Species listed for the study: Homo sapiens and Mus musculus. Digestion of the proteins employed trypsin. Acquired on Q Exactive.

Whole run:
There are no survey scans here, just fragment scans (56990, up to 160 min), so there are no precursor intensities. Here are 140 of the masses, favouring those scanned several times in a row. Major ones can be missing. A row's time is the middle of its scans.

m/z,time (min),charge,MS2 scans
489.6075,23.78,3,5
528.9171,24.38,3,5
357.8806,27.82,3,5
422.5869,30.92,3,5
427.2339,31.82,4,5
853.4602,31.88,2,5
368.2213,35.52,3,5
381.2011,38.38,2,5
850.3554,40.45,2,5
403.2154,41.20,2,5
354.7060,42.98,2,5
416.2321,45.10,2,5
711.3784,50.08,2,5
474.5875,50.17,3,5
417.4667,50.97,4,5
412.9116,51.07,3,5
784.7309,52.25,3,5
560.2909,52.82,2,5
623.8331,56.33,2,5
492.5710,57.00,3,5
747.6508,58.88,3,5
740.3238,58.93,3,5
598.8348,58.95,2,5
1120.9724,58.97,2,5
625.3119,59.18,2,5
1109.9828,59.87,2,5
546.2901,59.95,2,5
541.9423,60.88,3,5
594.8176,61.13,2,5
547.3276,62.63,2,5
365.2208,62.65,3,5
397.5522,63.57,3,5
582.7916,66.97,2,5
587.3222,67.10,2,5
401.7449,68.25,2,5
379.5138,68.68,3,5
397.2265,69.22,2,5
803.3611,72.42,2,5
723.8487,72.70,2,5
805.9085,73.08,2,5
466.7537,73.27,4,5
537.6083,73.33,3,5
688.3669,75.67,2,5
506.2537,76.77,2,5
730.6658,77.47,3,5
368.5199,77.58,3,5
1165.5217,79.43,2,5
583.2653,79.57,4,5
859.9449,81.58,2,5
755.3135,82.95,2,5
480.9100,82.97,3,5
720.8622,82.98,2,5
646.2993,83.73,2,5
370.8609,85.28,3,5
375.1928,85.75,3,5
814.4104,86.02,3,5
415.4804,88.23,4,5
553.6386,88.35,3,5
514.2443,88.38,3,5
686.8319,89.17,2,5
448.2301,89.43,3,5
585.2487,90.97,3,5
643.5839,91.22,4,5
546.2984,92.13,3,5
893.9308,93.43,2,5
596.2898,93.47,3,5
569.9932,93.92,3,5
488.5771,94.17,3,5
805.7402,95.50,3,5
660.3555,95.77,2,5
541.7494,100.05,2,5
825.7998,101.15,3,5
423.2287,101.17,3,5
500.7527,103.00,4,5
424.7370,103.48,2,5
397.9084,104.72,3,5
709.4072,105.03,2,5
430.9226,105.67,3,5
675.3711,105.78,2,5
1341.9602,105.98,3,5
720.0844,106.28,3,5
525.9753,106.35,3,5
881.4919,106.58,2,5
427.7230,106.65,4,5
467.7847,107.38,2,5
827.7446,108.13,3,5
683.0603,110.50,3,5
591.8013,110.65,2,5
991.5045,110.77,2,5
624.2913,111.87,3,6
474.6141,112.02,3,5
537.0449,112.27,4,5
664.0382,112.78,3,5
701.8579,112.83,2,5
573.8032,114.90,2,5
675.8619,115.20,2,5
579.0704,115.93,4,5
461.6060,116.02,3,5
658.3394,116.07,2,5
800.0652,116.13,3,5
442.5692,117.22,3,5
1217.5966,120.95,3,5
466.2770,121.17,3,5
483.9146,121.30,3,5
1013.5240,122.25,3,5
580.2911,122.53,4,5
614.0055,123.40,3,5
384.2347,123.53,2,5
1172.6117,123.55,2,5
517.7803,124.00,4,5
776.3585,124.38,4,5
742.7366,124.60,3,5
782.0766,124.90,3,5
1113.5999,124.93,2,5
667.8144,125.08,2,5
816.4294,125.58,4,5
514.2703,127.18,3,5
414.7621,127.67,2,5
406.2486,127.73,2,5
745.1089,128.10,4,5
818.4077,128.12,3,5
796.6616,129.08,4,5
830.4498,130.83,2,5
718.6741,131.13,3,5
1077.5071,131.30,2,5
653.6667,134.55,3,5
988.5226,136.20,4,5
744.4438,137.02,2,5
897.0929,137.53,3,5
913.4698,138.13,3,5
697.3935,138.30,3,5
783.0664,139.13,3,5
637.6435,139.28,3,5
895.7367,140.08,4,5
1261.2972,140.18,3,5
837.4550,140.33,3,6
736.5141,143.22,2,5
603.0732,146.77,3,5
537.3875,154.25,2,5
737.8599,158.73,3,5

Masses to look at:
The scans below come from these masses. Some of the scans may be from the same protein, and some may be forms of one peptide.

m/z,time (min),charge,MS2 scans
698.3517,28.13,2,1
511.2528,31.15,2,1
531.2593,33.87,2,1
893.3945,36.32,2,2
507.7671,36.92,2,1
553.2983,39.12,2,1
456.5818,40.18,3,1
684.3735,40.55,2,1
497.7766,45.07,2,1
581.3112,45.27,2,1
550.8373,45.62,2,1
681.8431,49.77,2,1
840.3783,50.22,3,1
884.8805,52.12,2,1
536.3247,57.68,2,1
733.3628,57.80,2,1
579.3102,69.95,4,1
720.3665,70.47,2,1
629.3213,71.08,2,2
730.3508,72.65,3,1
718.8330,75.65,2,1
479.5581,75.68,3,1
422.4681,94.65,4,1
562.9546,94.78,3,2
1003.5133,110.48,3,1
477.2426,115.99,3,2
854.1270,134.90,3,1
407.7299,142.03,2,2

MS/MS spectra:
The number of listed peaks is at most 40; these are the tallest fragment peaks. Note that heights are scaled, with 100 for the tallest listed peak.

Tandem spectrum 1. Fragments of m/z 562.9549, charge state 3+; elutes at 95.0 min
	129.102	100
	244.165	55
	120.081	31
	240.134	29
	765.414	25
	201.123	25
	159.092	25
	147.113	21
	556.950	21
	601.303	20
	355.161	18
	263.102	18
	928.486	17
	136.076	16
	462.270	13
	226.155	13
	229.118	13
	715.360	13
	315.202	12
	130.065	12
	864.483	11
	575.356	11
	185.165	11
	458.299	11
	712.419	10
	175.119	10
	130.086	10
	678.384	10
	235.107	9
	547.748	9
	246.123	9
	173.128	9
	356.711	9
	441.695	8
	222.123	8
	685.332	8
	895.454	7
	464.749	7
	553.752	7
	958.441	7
Best candidate: EKDLSWSEHLFAPK, 99%
Source protein: Centrosome-associated protein 350 (CEP350, Q5VT06)
Fragment assignments:
120.081 → F immonium
129.102 → y1-H2O
130.086 → y1-NH3
147.113 → y1
159.092 → W immonium
173.128 → int LS-CO
201.123 → int LS
226.155 → y2-H2O
229.118 → int DL
240.134 → b2-H2O
244.165 → y2
315.202 → y3
355.161 → b3-H2O
356.711 → y6++
462.270 → y4
464.749 → y8++
547.748 → b9-H2O++
556.950 → precursor-H2O+++
575.356 → y5
601.303 → y10++
712.419 → y6
715.360 → y12++
928.486 → y8

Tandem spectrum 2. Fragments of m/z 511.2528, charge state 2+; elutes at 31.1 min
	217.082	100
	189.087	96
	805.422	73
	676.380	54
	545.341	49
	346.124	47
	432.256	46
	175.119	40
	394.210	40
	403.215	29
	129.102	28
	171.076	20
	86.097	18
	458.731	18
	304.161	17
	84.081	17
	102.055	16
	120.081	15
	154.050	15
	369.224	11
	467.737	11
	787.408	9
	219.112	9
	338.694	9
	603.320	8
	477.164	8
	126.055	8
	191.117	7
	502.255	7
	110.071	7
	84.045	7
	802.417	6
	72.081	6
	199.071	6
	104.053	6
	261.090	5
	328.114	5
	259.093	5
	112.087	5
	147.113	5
Best candidate: SEEMLKER, 99%
Source protein: Centrosome-associated protein 350 (CEP350, Q5VT06)
Fragment assignments:
84.045 → E-H2O immonium
84.081 → K-NH3 immonium
86.097 → L/I immonium
102.055 → E immonium
104.053 → M immonium
112.087 → R-NH3 immonium
175.119 → y1
189.087 → a2
199.071 → b2-H2O
217.082 → b2
259.093 → int EE
261.090 → int EM
304.161 → y2
328.114 → b3-H2O
338.694 → y5++
346.124 → b3
394.210 → y6-H2O++
403.215 → y6++
432.256 → y3
458.731 → y7-H2O++
467.737 → y7++
477.164 → b4
545.341 → y4
676.380 → y5
787.408 → y6-H2O
805.422 → y6

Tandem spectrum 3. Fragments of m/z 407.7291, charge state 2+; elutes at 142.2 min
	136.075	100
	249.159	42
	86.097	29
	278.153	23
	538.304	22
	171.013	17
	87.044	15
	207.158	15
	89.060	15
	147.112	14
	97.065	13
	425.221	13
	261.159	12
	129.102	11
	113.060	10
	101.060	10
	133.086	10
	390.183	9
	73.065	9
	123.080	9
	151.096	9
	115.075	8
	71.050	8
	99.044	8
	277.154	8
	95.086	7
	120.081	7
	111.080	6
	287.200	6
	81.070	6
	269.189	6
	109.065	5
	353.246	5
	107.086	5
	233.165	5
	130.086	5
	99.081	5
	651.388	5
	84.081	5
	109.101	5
Best candidate: LSHSIEK picked at isotope +1, 35%; anything else, 65%
Fragment assignments:
84.081 → K-NH3 immonium
86.097 → L/I immonium
129.102 → y1-H2O
130.086 → y1-NH3
147.112 → y1
425.221 → b4
538.304 → b5

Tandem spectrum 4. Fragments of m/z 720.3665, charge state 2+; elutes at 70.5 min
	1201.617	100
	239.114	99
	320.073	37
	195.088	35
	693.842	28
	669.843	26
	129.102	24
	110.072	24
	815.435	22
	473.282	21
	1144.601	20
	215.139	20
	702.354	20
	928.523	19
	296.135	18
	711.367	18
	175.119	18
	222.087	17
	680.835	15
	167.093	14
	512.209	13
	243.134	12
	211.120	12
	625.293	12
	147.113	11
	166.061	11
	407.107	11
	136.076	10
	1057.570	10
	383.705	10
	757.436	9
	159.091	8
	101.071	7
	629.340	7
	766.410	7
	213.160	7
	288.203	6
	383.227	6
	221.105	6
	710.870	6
Best candidate: THGSEIINDLQGR, 99%
Source protein: Rho-associated protein kinase 2 (ROCK2, O75116)
Fragment assignments:
101.071 → Q immonium
110.072 → H immonium
167.093 → int HG-CO
175.119 → y1
195.088 → int HG
211.120 → a2
215.139 → int EI-CO
221.105 → b2-H2O
239.114 → b2
243.134 → int EI
296.135 → b3
473.282 → y4
512.209 → b5
625.293 → b6
669.843 → y12++
702.354 → y6
711.367 → precursor-H2O++
815.435 → y7
928.523 → y8
1057.570 → y9
1144.601 → y10
1201.617 → y11

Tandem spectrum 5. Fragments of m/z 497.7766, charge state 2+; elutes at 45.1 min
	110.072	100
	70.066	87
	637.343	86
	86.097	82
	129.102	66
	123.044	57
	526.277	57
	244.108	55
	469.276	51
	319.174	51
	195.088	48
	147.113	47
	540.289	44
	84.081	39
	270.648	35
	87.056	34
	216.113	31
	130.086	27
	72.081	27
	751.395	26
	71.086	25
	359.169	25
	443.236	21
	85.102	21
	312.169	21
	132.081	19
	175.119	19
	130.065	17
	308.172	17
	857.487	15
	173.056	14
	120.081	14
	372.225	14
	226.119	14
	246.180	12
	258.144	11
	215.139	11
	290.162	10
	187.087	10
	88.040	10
Best candidate: HGIFAPPQK, 99%
Source protein: Centrosome-associated protein 350 (CEP350, Q5VT06)
Fragment assignments:
70.066 → P immonium
84.081 → K-NH3 immonium
86.097 → L/I immonium
110.072 → H immonium
120.081 → F immonium
129.102 → y1-H2O
130.086 → y1-NH3
147.113 → y1
195.088 → b2
226.119 → int PQ
258.144 → y2-NH3
290.162 → b3-H2O
308.172 → b3
312.169 → b6++
372.225 → y3
469.276 → y4
526.277 → b5
857.487 → y8

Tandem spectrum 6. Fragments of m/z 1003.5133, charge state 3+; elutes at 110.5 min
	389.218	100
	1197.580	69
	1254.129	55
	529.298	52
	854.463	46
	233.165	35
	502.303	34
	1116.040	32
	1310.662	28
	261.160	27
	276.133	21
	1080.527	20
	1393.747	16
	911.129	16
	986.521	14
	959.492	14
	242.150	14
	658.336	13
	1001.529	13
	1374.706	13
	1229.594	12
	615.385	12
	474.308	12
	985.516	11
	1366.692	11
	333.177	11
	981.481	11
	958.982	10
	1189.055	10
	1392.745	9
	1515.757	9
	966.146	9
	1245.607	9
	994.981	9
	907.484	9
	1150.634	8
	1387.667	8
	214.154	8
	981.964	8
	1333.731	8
Best candidate: IFQILYANEGESKKEQEFPVEPVGEK, 99%
Source protein: Rho-associated protein kinase 2 (ROCK2, O75116)
Fragment assignments:
214.154 → int QI-CO
233.165 → a2
242.150 → int QI
261.160 → b2
276.133 → int FQ
333.177 → y3
389.218 → b3
474.308 → a4
502.303 → b4
529.298 → y5
615.385 → b5
658.336 → y6
854.463 → y8
958.982 → y17++
959.492 → y17++ iso1
1001.529 → y9
1080.527 → y19++
1116.040 → y20++
1189.055 → y21-NH3++
1197.580 → y21++
1245.607 → y22-NH3++
1254.129 → y22++
1310.662 → y23++
1387.667 → y12
1515.757 → y13

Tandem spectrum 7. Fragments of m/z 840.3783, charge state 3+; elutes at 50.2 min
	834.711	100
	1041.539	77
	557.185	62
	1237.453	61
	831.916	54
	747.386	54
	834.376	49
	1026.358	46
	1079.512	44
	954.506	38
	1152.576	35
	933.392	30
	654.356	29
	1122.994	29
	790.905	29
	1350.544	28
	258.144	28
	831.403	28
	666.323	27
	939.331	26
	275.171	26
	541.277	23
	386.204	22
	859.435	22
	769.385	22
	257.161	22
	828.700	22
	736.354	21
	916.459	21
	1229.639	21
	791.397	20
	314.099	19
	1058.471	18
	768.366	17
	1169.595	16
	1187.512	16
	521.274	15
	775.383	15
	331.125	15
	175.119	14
Best candidate: (-17.03)-QSDQDMNHSPNIQSGKDIHEQK, 99%
Source protein: Centrosome-associated protein 350 (CEP350, Q5VT06)
Fragment assignments:
257.161 → y2-H2O
258.144 → y2-NH3
275.171 → y2
314.099 → b3
331.125 → int SDQ
386.204 → y3-H2O
521.274 → y9++
541.277 → y4
557.185 → b5
654.356 → y5
747.386 → y13++
769.385 → y6
790.905 → y14++
834.376 → precursor-H2O+++
834.711 → precursor-NH3+++
859.435 → y15++
916.459 → y16++
933.392 → b17++
939.331 → b8
954.506 → y8
1026.358 → b9
1041.539 → y9
1058.471 → b19++
1122.994 → b20++
1152.576 → y10-NH3
1169.595 → y10
1237.453 → b11
1350.544 → b12

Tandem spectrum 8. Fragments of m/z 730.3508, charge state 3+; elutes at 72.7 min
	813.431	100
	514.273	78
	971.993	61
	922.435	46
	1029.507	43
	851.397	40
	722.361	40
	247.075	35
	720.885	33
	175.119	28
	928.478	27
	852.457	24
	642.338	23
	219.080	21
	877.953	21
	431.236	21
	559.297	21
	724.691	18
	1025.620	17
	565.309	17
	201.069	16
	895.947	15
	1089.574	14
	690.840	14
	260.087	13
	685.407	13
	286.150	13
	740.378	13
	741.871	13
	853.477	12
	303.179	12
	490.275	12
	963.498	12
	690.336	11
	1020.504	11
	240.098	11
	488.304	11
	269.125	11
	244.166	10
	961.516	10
Best candidate: MDSTEPAYSEKR(+28.03)YDEIVK, 20%; MDSTEPAYSEK(+28.03)RYDEIVK, 20%; anything else, 60%
Source protein: Elongation factor 1-alpha 2 (EEF1A2, Q05639), if the peptide is right
Fragment assignments, taking the likeliest candidate:
219.080 → a2
247.075 → b2
488.304 → y4
813.431 → y13++
877.953 → y14++
928.478 → y15++
971.993 → y16++
1020.504 → y17-H2O++
1029.507 → y17++

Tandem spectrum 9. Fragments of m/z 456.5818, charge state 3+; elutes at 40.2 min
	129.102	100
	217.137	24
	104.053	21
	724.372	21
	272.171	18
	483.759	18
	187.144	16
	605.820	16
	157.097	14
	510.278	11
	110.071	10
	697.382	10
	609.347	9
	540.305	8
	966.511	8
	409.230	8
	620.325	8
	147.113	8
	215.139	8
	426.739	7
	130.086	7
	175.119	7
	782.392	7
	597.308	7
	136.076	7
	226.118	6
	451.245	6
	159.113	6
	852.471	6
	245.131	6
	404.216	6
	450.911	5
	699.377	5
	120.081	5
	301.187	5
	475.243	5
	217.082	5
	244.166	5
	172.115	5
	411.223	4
Best candidate: GVMINKDVTHPR picked at isotope +1, 90%
Source protein: T-complex protein 1 subunit gamma (CCT3, P49368)
Fragment assignments:
104.053 → M immonium
110.071 → H immonium
129.102 → a2
157.097 → b2
175.119 → y1
217.137 → int MI-CO
245.131 → int MI
272.171 → y2
404.216 → y10+++
409.230 → y3
426.739 → y7++
475.243 → y8-NH3++
483.759 → y8++
510.278 → y4
540.305 → y9++
597.308 → y10-NH3++
605.820 → y10++
609.347 → y5
724.372 → y6
852.471 → y7
966.511 → y8

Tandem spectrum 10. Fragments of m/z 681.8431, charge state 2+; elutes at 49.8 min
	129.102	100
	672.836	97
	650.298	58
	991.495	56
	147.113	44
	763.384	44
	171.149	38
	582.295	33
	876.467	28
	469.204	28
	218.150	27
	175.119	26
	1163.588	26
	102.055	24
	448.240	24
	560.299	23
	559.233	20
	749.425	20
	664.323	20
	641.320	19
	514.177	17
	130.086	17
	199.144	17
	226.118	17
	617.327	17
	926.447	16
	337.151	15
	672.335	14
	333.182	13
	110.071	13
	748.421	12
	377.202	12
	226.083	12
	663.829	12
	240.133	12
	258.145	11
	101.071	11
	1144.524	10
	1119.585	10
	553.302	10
Best candidate: ENKDLISDATEK, 99%
Source protein: Centrosome-associated protein 350 (CEP350, Q5VT06)
Fragment assignments:
102.055 → a1
129.102 → y1-H2O
130.086 → y1-NH3
147.113 → y1
226.083 → b2-H2O
258.145 → y2-H2O
377.202 → y3
448.240 → y4
469.204 → b4-H2O
560.299 → y10++
582.295 → b5-H2O
650.298 → y6
672.836 → precursor-H2O++
763.384 → y7
876.467 → y8
991.495 → y9
1119.585 → y10

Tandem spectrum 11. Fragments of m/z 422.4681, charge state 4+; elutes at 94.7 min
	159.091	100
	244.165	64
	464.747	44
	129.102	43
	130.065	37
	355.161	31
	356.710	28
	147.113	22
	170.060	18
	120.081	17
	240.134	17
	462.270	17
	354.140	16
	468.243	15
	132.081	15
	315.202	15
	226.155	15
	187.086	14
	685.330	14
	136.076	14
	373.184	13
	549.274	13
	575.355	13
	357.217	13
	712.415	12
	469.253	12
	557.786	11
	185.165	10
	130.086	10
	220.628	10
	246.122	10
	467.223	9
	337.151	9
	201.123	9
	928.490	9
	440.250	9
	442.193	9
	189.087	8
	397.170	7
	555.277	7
Same neutral mass as scan 1, in a different charge state and at about the same time. Shared peaks include that scan's y2, y3, y4, y5, y6, y6++, y8 and y8++.
Best candidate: EKDLSWSEHLFAPK, 99%
Source protein: Centrosome-associated protein 350 (CEP350, Q5VT06)
Fragment assignments:
120.081 → F immonium
129.102 → y1-H2O
130.086 → y1-NH3
147.113 → y1
159.091 → W immonium
201.123 → int LS
226.155 → y2-H2O
240.134 → b2-H2O
244.165 → y2
315.202 → y3
354.140 → int SEH
355.161 → b3-H2O
356.710 → y6++
462.270 → y4
464.747 → y8++
467.223 → int SEHL
468.243 → b4-H2O
469.253 → int HLFA
549.274 → y9-NH3++
555.277 → b5-H2O
557.786 → y9++
575.355 → y5
712.415 → y6
928.490 → y8

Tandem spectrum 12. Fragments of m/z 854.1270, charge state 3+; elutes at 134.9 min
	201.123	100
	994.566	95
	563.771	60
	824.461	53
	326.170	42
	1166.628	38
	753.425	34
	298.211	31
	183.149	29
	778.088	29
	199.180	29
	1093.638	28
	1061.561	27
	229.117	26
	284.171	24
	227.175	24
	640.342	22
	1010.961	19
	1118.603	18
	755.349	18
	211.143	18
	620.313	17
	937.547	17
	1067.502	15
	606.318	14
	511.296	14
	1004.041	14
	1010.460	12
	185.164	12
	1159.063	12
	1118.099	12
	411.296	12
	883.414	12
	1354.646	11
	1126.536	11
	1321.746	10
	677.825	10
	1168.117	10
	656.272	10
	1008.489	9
Best candidate: DLPLDSENVQKDLVGLAIENLHK, 99%
Source protein: Centrosome-associated protein 350 (CEP350, Q5VT06)
Fragment assignments:
183.149 → int LP-CO
201.123 → a2
211.143 → int LP
229.117 → b2
284.171 → y2
298.211 → int LAI
326.170 → b3
511.296 → y4
620.313 → b11++
640.342 → y5
677.825 → b12++
753.425 → y6
778.088 → y21+++
824.461 → y7
937.547 → y8
994.566 → y9
1004.041 → y18++
1061.561 → y19++
1093.638 → y10
1118.099 → y20++
1118.603 → y20++ iso1
1166.628 → y21++
1321.746 → y12
1354.646 → b12

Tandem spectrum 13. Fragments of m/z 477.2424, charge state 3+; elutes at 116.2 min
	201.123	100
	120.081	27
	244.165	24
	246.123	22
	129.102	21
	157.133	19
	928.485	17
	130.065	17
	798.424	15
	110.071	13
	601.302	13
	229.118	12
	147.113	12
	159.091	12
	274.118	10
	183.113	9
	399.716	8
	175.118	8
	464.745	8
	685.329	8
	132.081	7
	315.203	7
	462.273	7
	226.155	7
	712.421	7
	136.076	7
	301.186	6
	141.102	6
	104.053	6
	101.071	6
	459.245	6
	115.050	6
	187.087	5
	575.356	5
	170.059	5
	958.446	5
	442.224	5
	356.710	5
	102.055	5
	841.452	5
Against scan 1, this peptide measures about 257.14 Da lighter. Recurring here: that scan's y3, y4, y5, y6, y6++, y8, y8++ and y10++.
Best candidate: DLSWSEHLFAPK, 99%
Source protein: Centrosome-associated protein 350 (CEP350, Q5VT06)
Fragment assignments:
102.055 → E immonium
110.071 → H immonium
120.081 → F immonium
129.102 → y1-H2O
147.113 → y1
159.091 → W immonium
201.123 → a2
226.155 → y2-H2O
229.118 → b2
244.165 → y2
246.123 → int SW-CO
274.118 → int SW
315.203 → y3
356.710 → y6++
462.273 → y4
464.745 → y8++
575.356 → y5
601.302 → y10++
712.421 → y6
841.452 → y7
928.485 → y8

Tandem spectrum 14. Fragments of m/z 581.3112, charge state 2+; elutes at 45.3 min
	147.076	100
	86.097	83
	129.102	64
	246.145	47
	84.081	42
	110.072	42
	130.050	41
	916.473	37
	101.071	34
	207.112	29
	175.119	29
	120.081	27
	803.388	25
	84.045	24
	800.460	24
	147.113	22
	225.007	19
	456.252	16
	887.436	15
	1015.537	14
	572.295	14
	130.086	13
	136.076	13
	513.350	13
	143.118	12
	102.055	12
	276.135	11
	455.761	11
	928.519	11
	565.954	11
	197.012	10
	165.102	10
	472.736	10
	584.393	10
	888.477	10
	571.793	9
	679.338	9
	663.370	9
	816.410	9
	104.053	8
Best candidate: KQTSVDSGIVQ, 90%
Source protein: Dedicator of cytokinesis protein 1 (Dock1, Q8BUR4, Mus musculus)
Fragment assignments:
84.045 → Q-NH3 immonium
84.081 → K-NH3 immonium
86.097 → L/I immonium
101.071 → Q immonium
130.050 → y1-NH3
147.076 → y1
246.145 → y2
803.388 → b8
888.477 → a9
916.473 → b9
1015.537 → b10

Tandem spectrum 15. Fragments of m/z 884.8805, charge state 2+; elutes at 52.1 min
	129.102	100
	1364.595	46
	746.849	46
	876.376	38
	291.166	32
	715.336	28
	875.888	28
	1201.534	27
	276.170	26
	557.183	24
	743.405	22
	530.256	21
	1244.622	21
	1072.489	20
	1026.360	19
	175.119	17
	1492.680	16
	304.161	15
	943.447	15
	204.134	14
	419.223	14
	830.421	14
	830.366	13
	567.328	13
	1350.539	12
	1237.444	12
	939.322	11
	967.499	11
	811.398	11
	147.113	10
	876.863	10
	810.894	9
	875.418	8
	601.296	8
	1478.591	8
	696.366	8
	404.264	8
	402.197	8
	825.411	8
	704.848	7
Relative to scan 7, this peptide measures about 750.37 Da lighter. The peaks in common include scan 7's b5, b8, b9, b11 and b12. Shifted by that mass: that scan's y8 to 204.134 (y2 here), y9 to 291.166 (y3 here), y10 to 419.223 (y4 here).
Best candidate: (-17.03)-QSDQDMNHSPNIQSGK, 99%
Source protein: Centrosome-associated protein 350 (CEP350, Q5VT06)
Fragment assignments:
129.102 → y1-H2O
147.113 → y1
204.134 → y2
291.166 → y3
402.197 → y4-NH3
419.223 → y4
557.183 → b5
743.405 → y7
876.376 → precursor-NH3++
939.322 → b8
967.499 → y9
1026.360 → b9
1237.444 → b11
1350.539 → b12
1478.591 → b13

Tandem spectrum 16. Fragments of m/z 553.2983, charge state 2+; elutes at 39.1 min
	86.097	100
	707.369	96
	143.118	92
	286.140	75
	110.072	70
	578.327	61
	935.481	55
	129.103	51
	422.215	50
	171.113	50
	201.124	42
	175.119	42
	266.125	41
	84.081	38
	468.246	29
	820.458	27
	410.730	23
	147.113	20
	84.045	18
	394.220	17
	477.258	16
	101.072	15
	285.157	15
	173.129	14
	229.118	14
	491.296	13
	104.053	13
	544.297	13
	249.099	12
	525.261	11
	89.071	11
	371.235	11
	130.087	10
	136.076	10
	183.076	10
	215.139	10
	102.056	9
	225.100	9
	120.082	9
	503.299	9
Best candidate: GLDIESTSKR, 99%
Source protein: Centrosome-associated protein 350 (CEP350, Q5VT06)
Fragment assignments:
84.045 → E-H2O immonium
84.081 → K-NH3 immonium
86.097 → L/I immonium
102.056 → E immonium
143.118 → a2
171.113 → b2
175.119 → y1
201.124 → int LD-CO
229.118 → int LD
286.140 → b3
410.730 → y7++
468.246 → y8++
491.296 → y4
544.297 → precursor-H2O++
578.327 → y5
707.369 → y6
820.458 → y7
935.481 → y8

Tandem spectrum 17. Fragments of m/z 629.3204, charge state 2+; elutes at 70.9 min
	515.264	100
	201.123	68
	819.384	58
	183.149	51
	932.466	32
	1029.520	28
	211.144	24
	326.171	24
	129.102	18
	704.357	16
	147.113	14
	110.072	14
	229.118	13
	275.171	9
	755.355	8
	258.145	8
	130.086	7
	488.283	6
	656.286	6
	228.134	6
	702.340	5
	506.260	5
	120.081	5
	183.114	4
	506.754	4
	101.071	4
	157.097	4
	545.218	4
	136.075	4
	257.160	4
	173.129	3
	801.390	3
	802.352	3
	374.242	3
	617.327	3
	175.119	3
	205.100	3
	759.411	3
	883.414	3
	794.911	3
Compared with scan 12, the neutral mass is about 1302.73 Da lighter. Recurring here: that scan's b2 and b3. Shifted by that mass, divided by the ion's charge: scan 12's y21++ to 515.264 (y9++ here).
Best candidate: DLPLDSENVQK, 99%
Source protein: Centrosome-associated protein 350 (CEP350, Q5VT06)
Fragment assignments:
101.071 → Q immonium
129.102 → y1-H2O
130.086 → y1-NH3
147.113 → y1
183.149 → int LP-CO
201.123 → a2
211.144 → int LP
228.134 → int VQ
229.118 → b2
257.160 → y2-H2O
258.145 → y2-NH3
275.171 → y2
326.171 → b3
374.242 → y3
488.283 → y4
506.260 → y9-H2O++
506.754 → y9-NH3++
515.264 → y9++
617.327 → y5
656.286 → int PLDSEN
704.357 → y6
802.352 → y7-NH3
819.384 → y7
932.466 → y8
1029.520 → y9

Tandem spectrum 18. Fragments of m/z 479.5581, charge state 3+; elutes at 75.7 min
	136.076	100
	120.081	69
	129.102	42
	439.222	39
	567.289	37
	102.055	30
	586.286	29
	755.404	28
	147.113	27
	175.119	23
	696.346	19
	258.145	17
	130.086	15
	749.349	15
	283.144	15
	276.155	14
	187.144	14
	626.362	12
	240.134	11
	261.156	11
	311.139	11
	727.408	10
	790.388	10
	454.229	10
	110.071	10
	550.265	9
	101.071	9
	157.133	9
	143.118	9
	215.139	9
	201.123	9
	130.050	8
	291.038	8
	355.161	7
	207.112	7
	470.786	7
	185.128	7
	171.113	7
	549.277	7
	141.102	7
Best candidate: EKDVSEYFYEK, 99%
Source protein: Centrosome-associated protein 350 (CEP350, Q5VT06)
Fragment assignments:
102.055 → a1
120.081 → F immonium
129.102 → y1-H2O
130.086 → y1-NH3
136.076 → Y immonium
147.113 → y1
240.134 → b2-H2O
258.145 → b2
276.155 → y2
283.144 → int YF-CO
311.139 → int YF
355.161 → b3-H2O
439.222 → y3
454.229 → b4-H2O
586.286 → y4
749.349 → y5

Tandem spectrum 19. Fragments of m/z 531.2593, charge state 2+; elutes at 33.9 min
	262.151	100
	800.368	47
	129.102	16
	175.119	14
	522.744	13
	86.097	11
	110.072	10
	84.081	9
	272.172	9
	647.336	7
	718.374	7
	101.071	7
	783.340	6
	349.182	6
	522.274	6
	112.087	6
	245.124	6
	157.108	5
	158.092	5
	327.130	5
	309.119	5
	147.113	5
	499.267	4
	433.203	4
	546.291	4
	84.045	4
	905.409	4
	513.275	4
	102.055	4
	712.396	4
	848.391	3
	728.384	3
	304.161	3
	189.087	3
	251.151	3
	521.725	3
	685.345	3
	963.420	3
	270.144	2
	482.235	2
Best candidate: RVNEWDSR, 99%
Source protein: Centrosome-associated protein 350 (CEP350, Q5VT06)
Fragment assignments:
84.045 → E-H2O immonium
102.055 → E immonium
112.087 → R-NH3 immonium
157.108 → y1-H2O
158.092 → y1-NH3
175.119 → y1
245.124 → y2-NH3
262.151 → y2
482.235 → b4-NH3
499.267 → b4
522.744 → precursor-NH3++
685.345 → b5
783.340 → b6-NH3
800.368 → b6
905.409 → y7

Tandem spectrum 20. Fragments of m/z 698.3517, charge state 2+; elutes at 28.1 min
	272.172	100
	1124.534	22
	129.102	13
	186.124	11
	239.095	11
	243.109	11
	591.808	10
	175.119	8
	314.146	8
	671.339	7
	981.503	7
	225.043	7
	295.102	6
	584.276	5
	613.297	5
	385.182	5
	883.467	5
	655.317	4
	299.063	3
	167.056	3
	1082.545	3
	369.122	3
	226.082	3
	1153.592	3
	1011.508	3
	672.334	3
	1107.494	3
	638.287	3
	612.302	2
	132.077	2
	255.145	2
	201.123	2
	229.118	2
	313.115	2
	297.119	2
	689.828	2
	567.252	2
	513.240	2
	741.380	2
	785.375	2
Best candidate: NQAAQAAKPEDPR, 99%
Source protein: G2 and S phase-expressed protein 1 (GTSE1, Q9NYZ3)
Fragment assignments:
175.119 → y1
226.082 → b2-NH3
243.109 → b2
255.145 → y2-NH3
272.172 → y2
297.119 → b3-NH3
314.146 → b3
385.182 → b4
513.240 → b5
567.252 → b6-NH3
584.276 → b6
613.297 → y5
638.287 → b7-NH3
655.317 → b7
689.828 → precursor-NH3++
741.380 → y6
883.467 → y8
1011.508 → y9
1082.545 → y10
1107.494 → b11-NH3
1124.534 → b11
1153.592 → y11

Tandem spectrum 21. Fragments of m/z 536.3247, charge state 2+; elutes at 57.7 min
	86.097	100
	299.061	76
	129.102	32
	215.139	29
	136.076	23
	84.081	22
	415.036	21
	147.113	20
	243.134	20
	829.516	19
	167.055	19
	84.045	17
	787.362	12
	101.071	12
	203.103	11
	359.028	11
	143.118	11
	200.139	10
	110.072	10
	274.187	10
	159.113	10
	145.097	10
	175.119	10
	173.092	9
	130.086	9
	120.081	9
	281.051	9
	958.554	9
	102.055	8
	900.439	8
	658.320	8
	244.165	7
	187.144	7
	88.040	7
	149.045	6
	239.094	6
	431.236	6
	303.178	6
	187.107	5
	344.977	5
Best candidate: IEAQELLKK, 90%
Source protein: Tyrosine-protein kinase Fer (FER, P16591)
Fragment assignments:
84.045 → E-H2O immonium
84.081 → K-NH3 immonium
86.097 → L/I immonium
101.071 → Q immonium
102.055 → E immonium
129.102 → y1-H2O
130.086 → y1-NH3
147.113 → y1
215.139 → a2
243.134 → b2
829.516 → y7
958.554 → y8

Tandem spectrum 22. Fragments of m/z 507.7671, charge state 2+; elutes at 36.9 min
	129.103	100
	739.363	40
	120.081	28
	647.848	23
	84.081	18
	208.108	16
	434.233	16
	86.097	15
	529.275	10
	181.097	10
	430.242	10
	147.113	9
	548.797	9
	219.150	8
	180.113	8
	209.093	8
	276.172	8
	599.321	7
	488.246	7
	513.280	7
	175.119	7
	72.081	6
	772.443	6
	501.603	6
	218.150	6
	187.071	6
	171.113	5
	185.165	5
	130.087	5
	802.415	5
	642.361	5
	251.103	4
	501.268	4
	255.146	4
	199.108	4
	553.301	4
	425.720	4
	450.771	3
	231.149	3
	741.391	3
Best candidate: FKGETSFAK, 99%
Source protein: Centrosome-associated protein 350 (CEP350, Q5VT06)
Fragment assignments:
84.081 → K-NH3 immonium
120.081 → F immonium
129.103 → y1-H2O
130.087 → y1-NH3
147.113 → y1
218.150 → y2
276.172 → b2
425.720 → y8-NH3++
434.233 → y8++
553.301 → y5
739.363 → y7

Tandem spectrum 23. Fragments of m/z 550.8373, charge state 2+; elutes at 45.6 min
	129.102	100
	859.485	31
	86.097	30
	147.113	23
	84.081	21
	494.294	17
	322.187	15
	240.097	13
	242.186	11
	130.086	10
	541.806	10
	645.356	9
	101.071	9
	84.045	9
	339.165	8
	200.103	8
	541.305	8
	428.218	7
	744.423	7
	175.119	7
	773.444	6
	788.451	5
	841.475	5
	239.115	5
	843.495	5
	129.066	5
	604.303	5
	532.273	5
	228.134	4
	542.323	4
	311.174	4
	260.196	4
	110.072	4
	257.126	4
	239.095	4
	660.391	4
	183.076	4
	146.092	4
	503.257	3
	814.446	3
Best candidate: LKAQEASLIK, 99%
Source protein: Centrosome-associated protein 350 (CEP350, Q5VT06)
Fragment assignments:
84.045 → E-H2O immonium
84.081 → K-NH3 immonium
86.097 → L/I immonium
101.071 → Q immonium
129.102 → y1-H2O
130.086 → y1-NH3
147.113 → y1
242.186 → b2
260.196 → y2
322.187 → y6-NH3++
494.294 → y9++
542.323 → precursor-NH3++
660.391 → y6
788.451 → y7
841.475 → b8
859.485 → y8

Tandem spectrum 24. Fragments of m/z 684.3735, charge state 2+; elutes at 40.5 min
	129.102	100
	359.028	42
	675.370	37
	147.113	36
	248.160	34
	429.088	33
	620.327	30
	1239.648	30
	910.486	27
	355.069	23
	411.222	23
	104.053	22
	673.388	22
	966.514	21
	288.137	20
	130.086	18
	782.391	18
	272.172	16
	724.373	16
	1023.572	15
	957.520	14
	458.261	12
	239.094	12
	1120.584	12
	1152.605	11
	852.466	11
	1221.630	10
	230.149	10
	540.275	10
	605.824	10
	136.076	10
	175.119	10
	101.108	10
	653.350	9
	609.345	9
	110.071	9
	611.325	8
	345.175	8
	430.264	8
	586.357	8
Best candidate: KSEIKEIEYTK, 99%
Source protein: Centrosome-associated protein 350 (CEP350, Q5VT06)
Fragment assignments:
101.108 → a1
129.102 → y1-H2O
130.086 → y1-NH3
136.076 → Y immonium
147.113 → y1
230.149 → y2-H2O
248.160 → y2
345.175 → b3
411.222 → y3
430.264 → a4
458.261 → b4
586.357 → b5
611.325 → b10++
620.327 → y10++
653.350 → y5
675.370 → precursor-H2O++
782.391 → y6
910.486 → y7
957.520 → b8
1023.572 → y8
1120.584 → b9
1152.605 → y9
1221.630 → b10
1239.648 → y10

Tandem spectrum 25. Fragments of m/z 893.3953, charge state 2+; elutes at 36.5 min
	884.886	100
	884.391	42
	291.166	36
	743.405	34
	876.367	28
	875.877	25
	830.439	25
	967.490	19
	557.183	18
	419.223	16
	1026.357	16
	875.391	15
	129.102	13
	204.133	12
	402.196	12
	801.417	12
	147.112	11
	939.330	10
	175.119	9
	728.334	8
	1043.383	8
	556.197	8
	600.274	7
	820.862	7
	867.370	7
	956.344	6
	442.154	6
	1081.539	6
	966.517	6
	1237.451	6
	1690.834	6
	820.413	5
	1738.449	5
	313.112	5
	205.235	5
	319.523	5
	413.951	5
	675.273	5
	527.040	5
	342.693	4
Compared with scan 15, the neutral mass is about 17.03 Da heavier. The peaks in common include that scan's y1, y2, y3, y4, y7 and y9. Moved by the same mass: scan 15's b8 to 956.344, b9 to 1043.383.
Best candidate: QSDQDMNHSPNIQSGK, 99%
Source protein: Centrosome-associated protein 350 (CEP350, Q5VT06)
Fragment assignments:
129.102 → y1-H2O
147.112 → y1
204.133 → y2
291.166 → y3
313.112 → b3-H2O
402.196 → y4-NH3
419.223 → y4
442.154 → b4-NH3
556.197 → b5-H2O
557.183 → b5-NH3
675.273 → b12-H2O++
728.334 → y13++
743.405 → y7
820.862 → y15-NH3++
830.439 → y8
884.391 → precursor-H2O++
884.886 → precursor-NH3++
939.330 → b8-NH3
956.344 → b8
967.490 → y9
1026.357 → b9-NH3
1043.383 → b9
1081.539 → y10
1237.451 → b11-NH3

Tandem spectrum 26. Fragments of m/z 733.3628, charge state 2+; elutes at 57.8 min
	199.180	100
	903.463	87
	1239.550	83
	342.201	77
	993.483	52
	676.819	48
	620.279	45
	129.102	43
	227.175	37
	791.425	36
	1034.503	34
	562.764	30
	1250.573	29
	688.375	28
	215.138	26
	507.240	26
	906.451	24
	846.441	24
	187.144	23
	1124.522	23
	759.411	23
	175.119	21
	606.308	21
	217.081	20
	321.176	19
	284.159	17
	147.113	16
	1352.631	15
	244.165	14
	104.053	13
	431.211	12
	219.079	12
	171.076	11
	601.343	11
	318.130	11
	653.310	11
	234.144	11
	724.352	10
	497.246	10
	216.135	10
Best candidate: ILDMSDGKVGESSK, 99%
Source protein: Centrosome-associated protein 350 (CEP350, Q5VT06)
Fragment assignments:
104.053 → M immonium
129.102 → y1-H2O
147.113 → y1
199.180 → a2
216.135 → y2-H2O
217.081 → int ES
219.079 → int MS
227.175 → b2
234.144 → y2
321.176 → y3
342.201 → b3
497.246 → y10++
507.240 → y5
562.764 → y11++
606.308 → y6
620.279 → y12++
676.819 → y13++
724.352 → precursor-H2O++
791.425 → y8
906.451 → y9
993.483 → y10
1124.522 → y11
1239.550 → y12
1352.631 → y13
Further peaks fit a co-eluting peptide: ITSEMGSASQANIR, charge 2, m/z 732.86; its peaks: y1 175.119, b2 215.138, b4 431.211, y5 601.343, y6 688.375, y7 759.411, y8 846.441, y9 903.463, y10 1034.503, y12 1250.573

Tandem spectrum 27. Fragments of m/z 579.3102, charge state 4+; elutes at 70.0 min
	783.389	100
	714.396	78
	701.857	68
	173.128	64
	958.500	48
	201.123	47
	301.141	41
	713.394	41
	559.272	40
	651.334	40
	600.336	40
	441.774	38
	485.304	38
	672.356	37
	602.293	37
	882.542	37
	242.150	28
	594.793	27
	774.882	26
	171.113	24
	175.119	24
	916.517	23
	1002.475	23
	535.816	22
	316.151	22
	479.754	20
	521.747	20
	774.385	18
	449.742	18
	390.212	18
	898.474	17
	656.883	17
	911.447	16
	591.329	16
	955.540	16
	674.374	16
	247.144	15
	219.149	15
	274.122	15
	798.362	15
Best candidate: KTEAELSQDLETSPTAKPQIK, 90%
Source protein: Centrosome-associated protein 350 (CEP350, Q5VT06)
Fragment assignments:
441.774 → y8++
485.304 → y4
535.816 → y10++
559.272 → b5
591.329 → y11-H2O++
600.336 → y11++
656.883 → y12++
672.356 → b6
714.396 → y13++
882.542 → y8
1002.475 → b9
Further peaks fit a co-eluting peptide: TVDLKPDWGK, charge 2, m/z 579.81; its peaks: b2 201.123, b3 316.151, y3 390.212, y5 602.293, y8 958.500

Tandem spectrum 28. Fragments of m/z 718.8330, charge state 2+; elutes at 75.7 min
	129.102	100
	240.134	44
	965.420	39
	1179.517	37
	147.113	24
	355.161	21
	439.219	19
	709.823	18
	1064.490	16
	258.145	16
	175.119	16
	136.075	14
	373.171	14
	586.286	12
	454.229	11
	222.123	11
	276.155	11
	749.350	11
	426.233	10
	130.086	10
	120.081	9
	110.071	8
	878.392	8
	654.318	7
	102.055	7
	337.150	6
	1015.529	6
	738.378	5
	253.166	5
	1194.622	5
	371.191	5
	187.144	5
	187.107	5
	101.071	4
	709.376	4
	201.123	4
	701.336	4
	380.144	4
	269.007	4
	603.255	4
The same neutral mass as scan 18, at another charge and at about the same time. The peaks in common include that scan's b2, y1, y2, y3, y4 and y5.
Best candidate: EKDVSEYFYEK, 99%
Source protein: Centrosome-associated protein 350 (CEP350, Q5VT06)
Fragment assignments:
102.055 → a1
120.081 → F immonium
129.102 → y1-H2O
130.086 → y1-NH3
136.075 → Y immonium
147.113 → y1
187.107 → int VS
240.134 → b2-H2O
258.145 → b2
276.155 → y2
355.161 → b3-H2O
373.171 → b3
380.144 → int SEY
439.219 → y3
454.229 → b4-H2O
586.286 → y4
709.823 → precursor-H2O++
749.350 → y5
878.392 → y6
965.420 → y7
1064.490 → y8
1179.517 → y9

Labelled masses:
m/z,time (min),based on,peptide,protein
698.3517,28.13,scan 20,NQAAQAAKPEDPR,GTSE1
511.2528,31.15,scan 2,SEEMLKER,CEP350
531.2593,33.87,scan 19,RVNEWDSR,CEP350
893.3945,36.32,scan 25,QSDQDMNHSPNIQSGK,CEP350
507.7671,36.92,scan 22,FKGETSFAK,CEP350
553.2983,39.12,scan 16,GLDIESTSKR,CEP350
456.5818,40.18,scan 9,GVMINKDVTHPR picked at isotope +1,CCT3
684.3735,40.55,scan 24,KSEIKEIEYTK,CEP350
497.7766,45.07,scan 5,HGIFAPPQK,CEP350
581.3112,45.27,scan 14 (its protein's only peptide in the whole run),KQTSVDSGIVQ,Dock1 (rests on one peptide)
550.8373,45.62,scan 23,LKAQEASLIK,CEP350
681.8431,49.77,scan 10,ENKDLISDATEK,CEP350
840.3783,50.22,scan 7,(-17.03)-QSDQDMNHSPNIQSGKDIHEQK,CEP350
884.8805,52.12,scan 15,(-17.03)-QSDQDMNHSPNIQSGK,CEP350
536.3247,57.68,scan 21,IEAQELLKK,FER
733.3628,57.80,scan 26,ILDMSDGKVGESSK,CEP350
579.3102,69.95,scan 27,KTEAELSQDLETSPTAKPQIK,CEP350
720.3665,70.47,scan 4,THGSEIINDLQGR,ROCK2
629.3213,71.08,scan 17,DLPLDSENVQK,CEP350
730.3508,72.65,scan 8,MDSTEPAYSEKR(+28.03)YDEIVK (only a guess),"EEF1A2, if the peptide is right"
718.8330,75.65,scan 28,EKDVSEYFYEK,CEP350
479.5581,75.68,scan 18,EKDVSEYFYEK,CEP350
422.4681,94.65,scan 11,EKDLSWSEHLFAPK,CEP350
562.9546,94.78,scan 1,EKDLSWSEHLFAPK,CEP350
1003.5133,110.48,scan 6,IFQILYANEGESKKEQEFPVEPVGEK,ROCK2
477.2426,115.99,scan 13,DLSWSEHLFAPK,CEP350
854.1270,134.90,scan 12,DLPLDSENVQKDLVGLAIENLHK,CEP350
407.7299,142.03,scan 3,LSHSIEK picked at isotope +1 (only a guess),-

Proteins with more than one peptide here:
- Scans 1, 2, 5, 7, 10, 11, 12, 13, 15, 16, 17, 18, 19, 22, 23, 24, 25, 26, 27 and 28: 17 peptides of Centrosome-associated protein 350 (CEP350, Q5VT06). These scans cover residues 2083-2092, 2103-2123, 2191-2198, 2241-2265, 2302-2354, 2358-2371, 2515-2523, 2554-2562, 2605-2615, 2665-2676 and 2960-2969 of its 3117 residues.
- Scans 4 and 6: 2 peptides of Rho-associated protein kinase 2 (ROCK2, O75116). These scans cover residues 635-647 and 1227-1252 of its 1388 residues.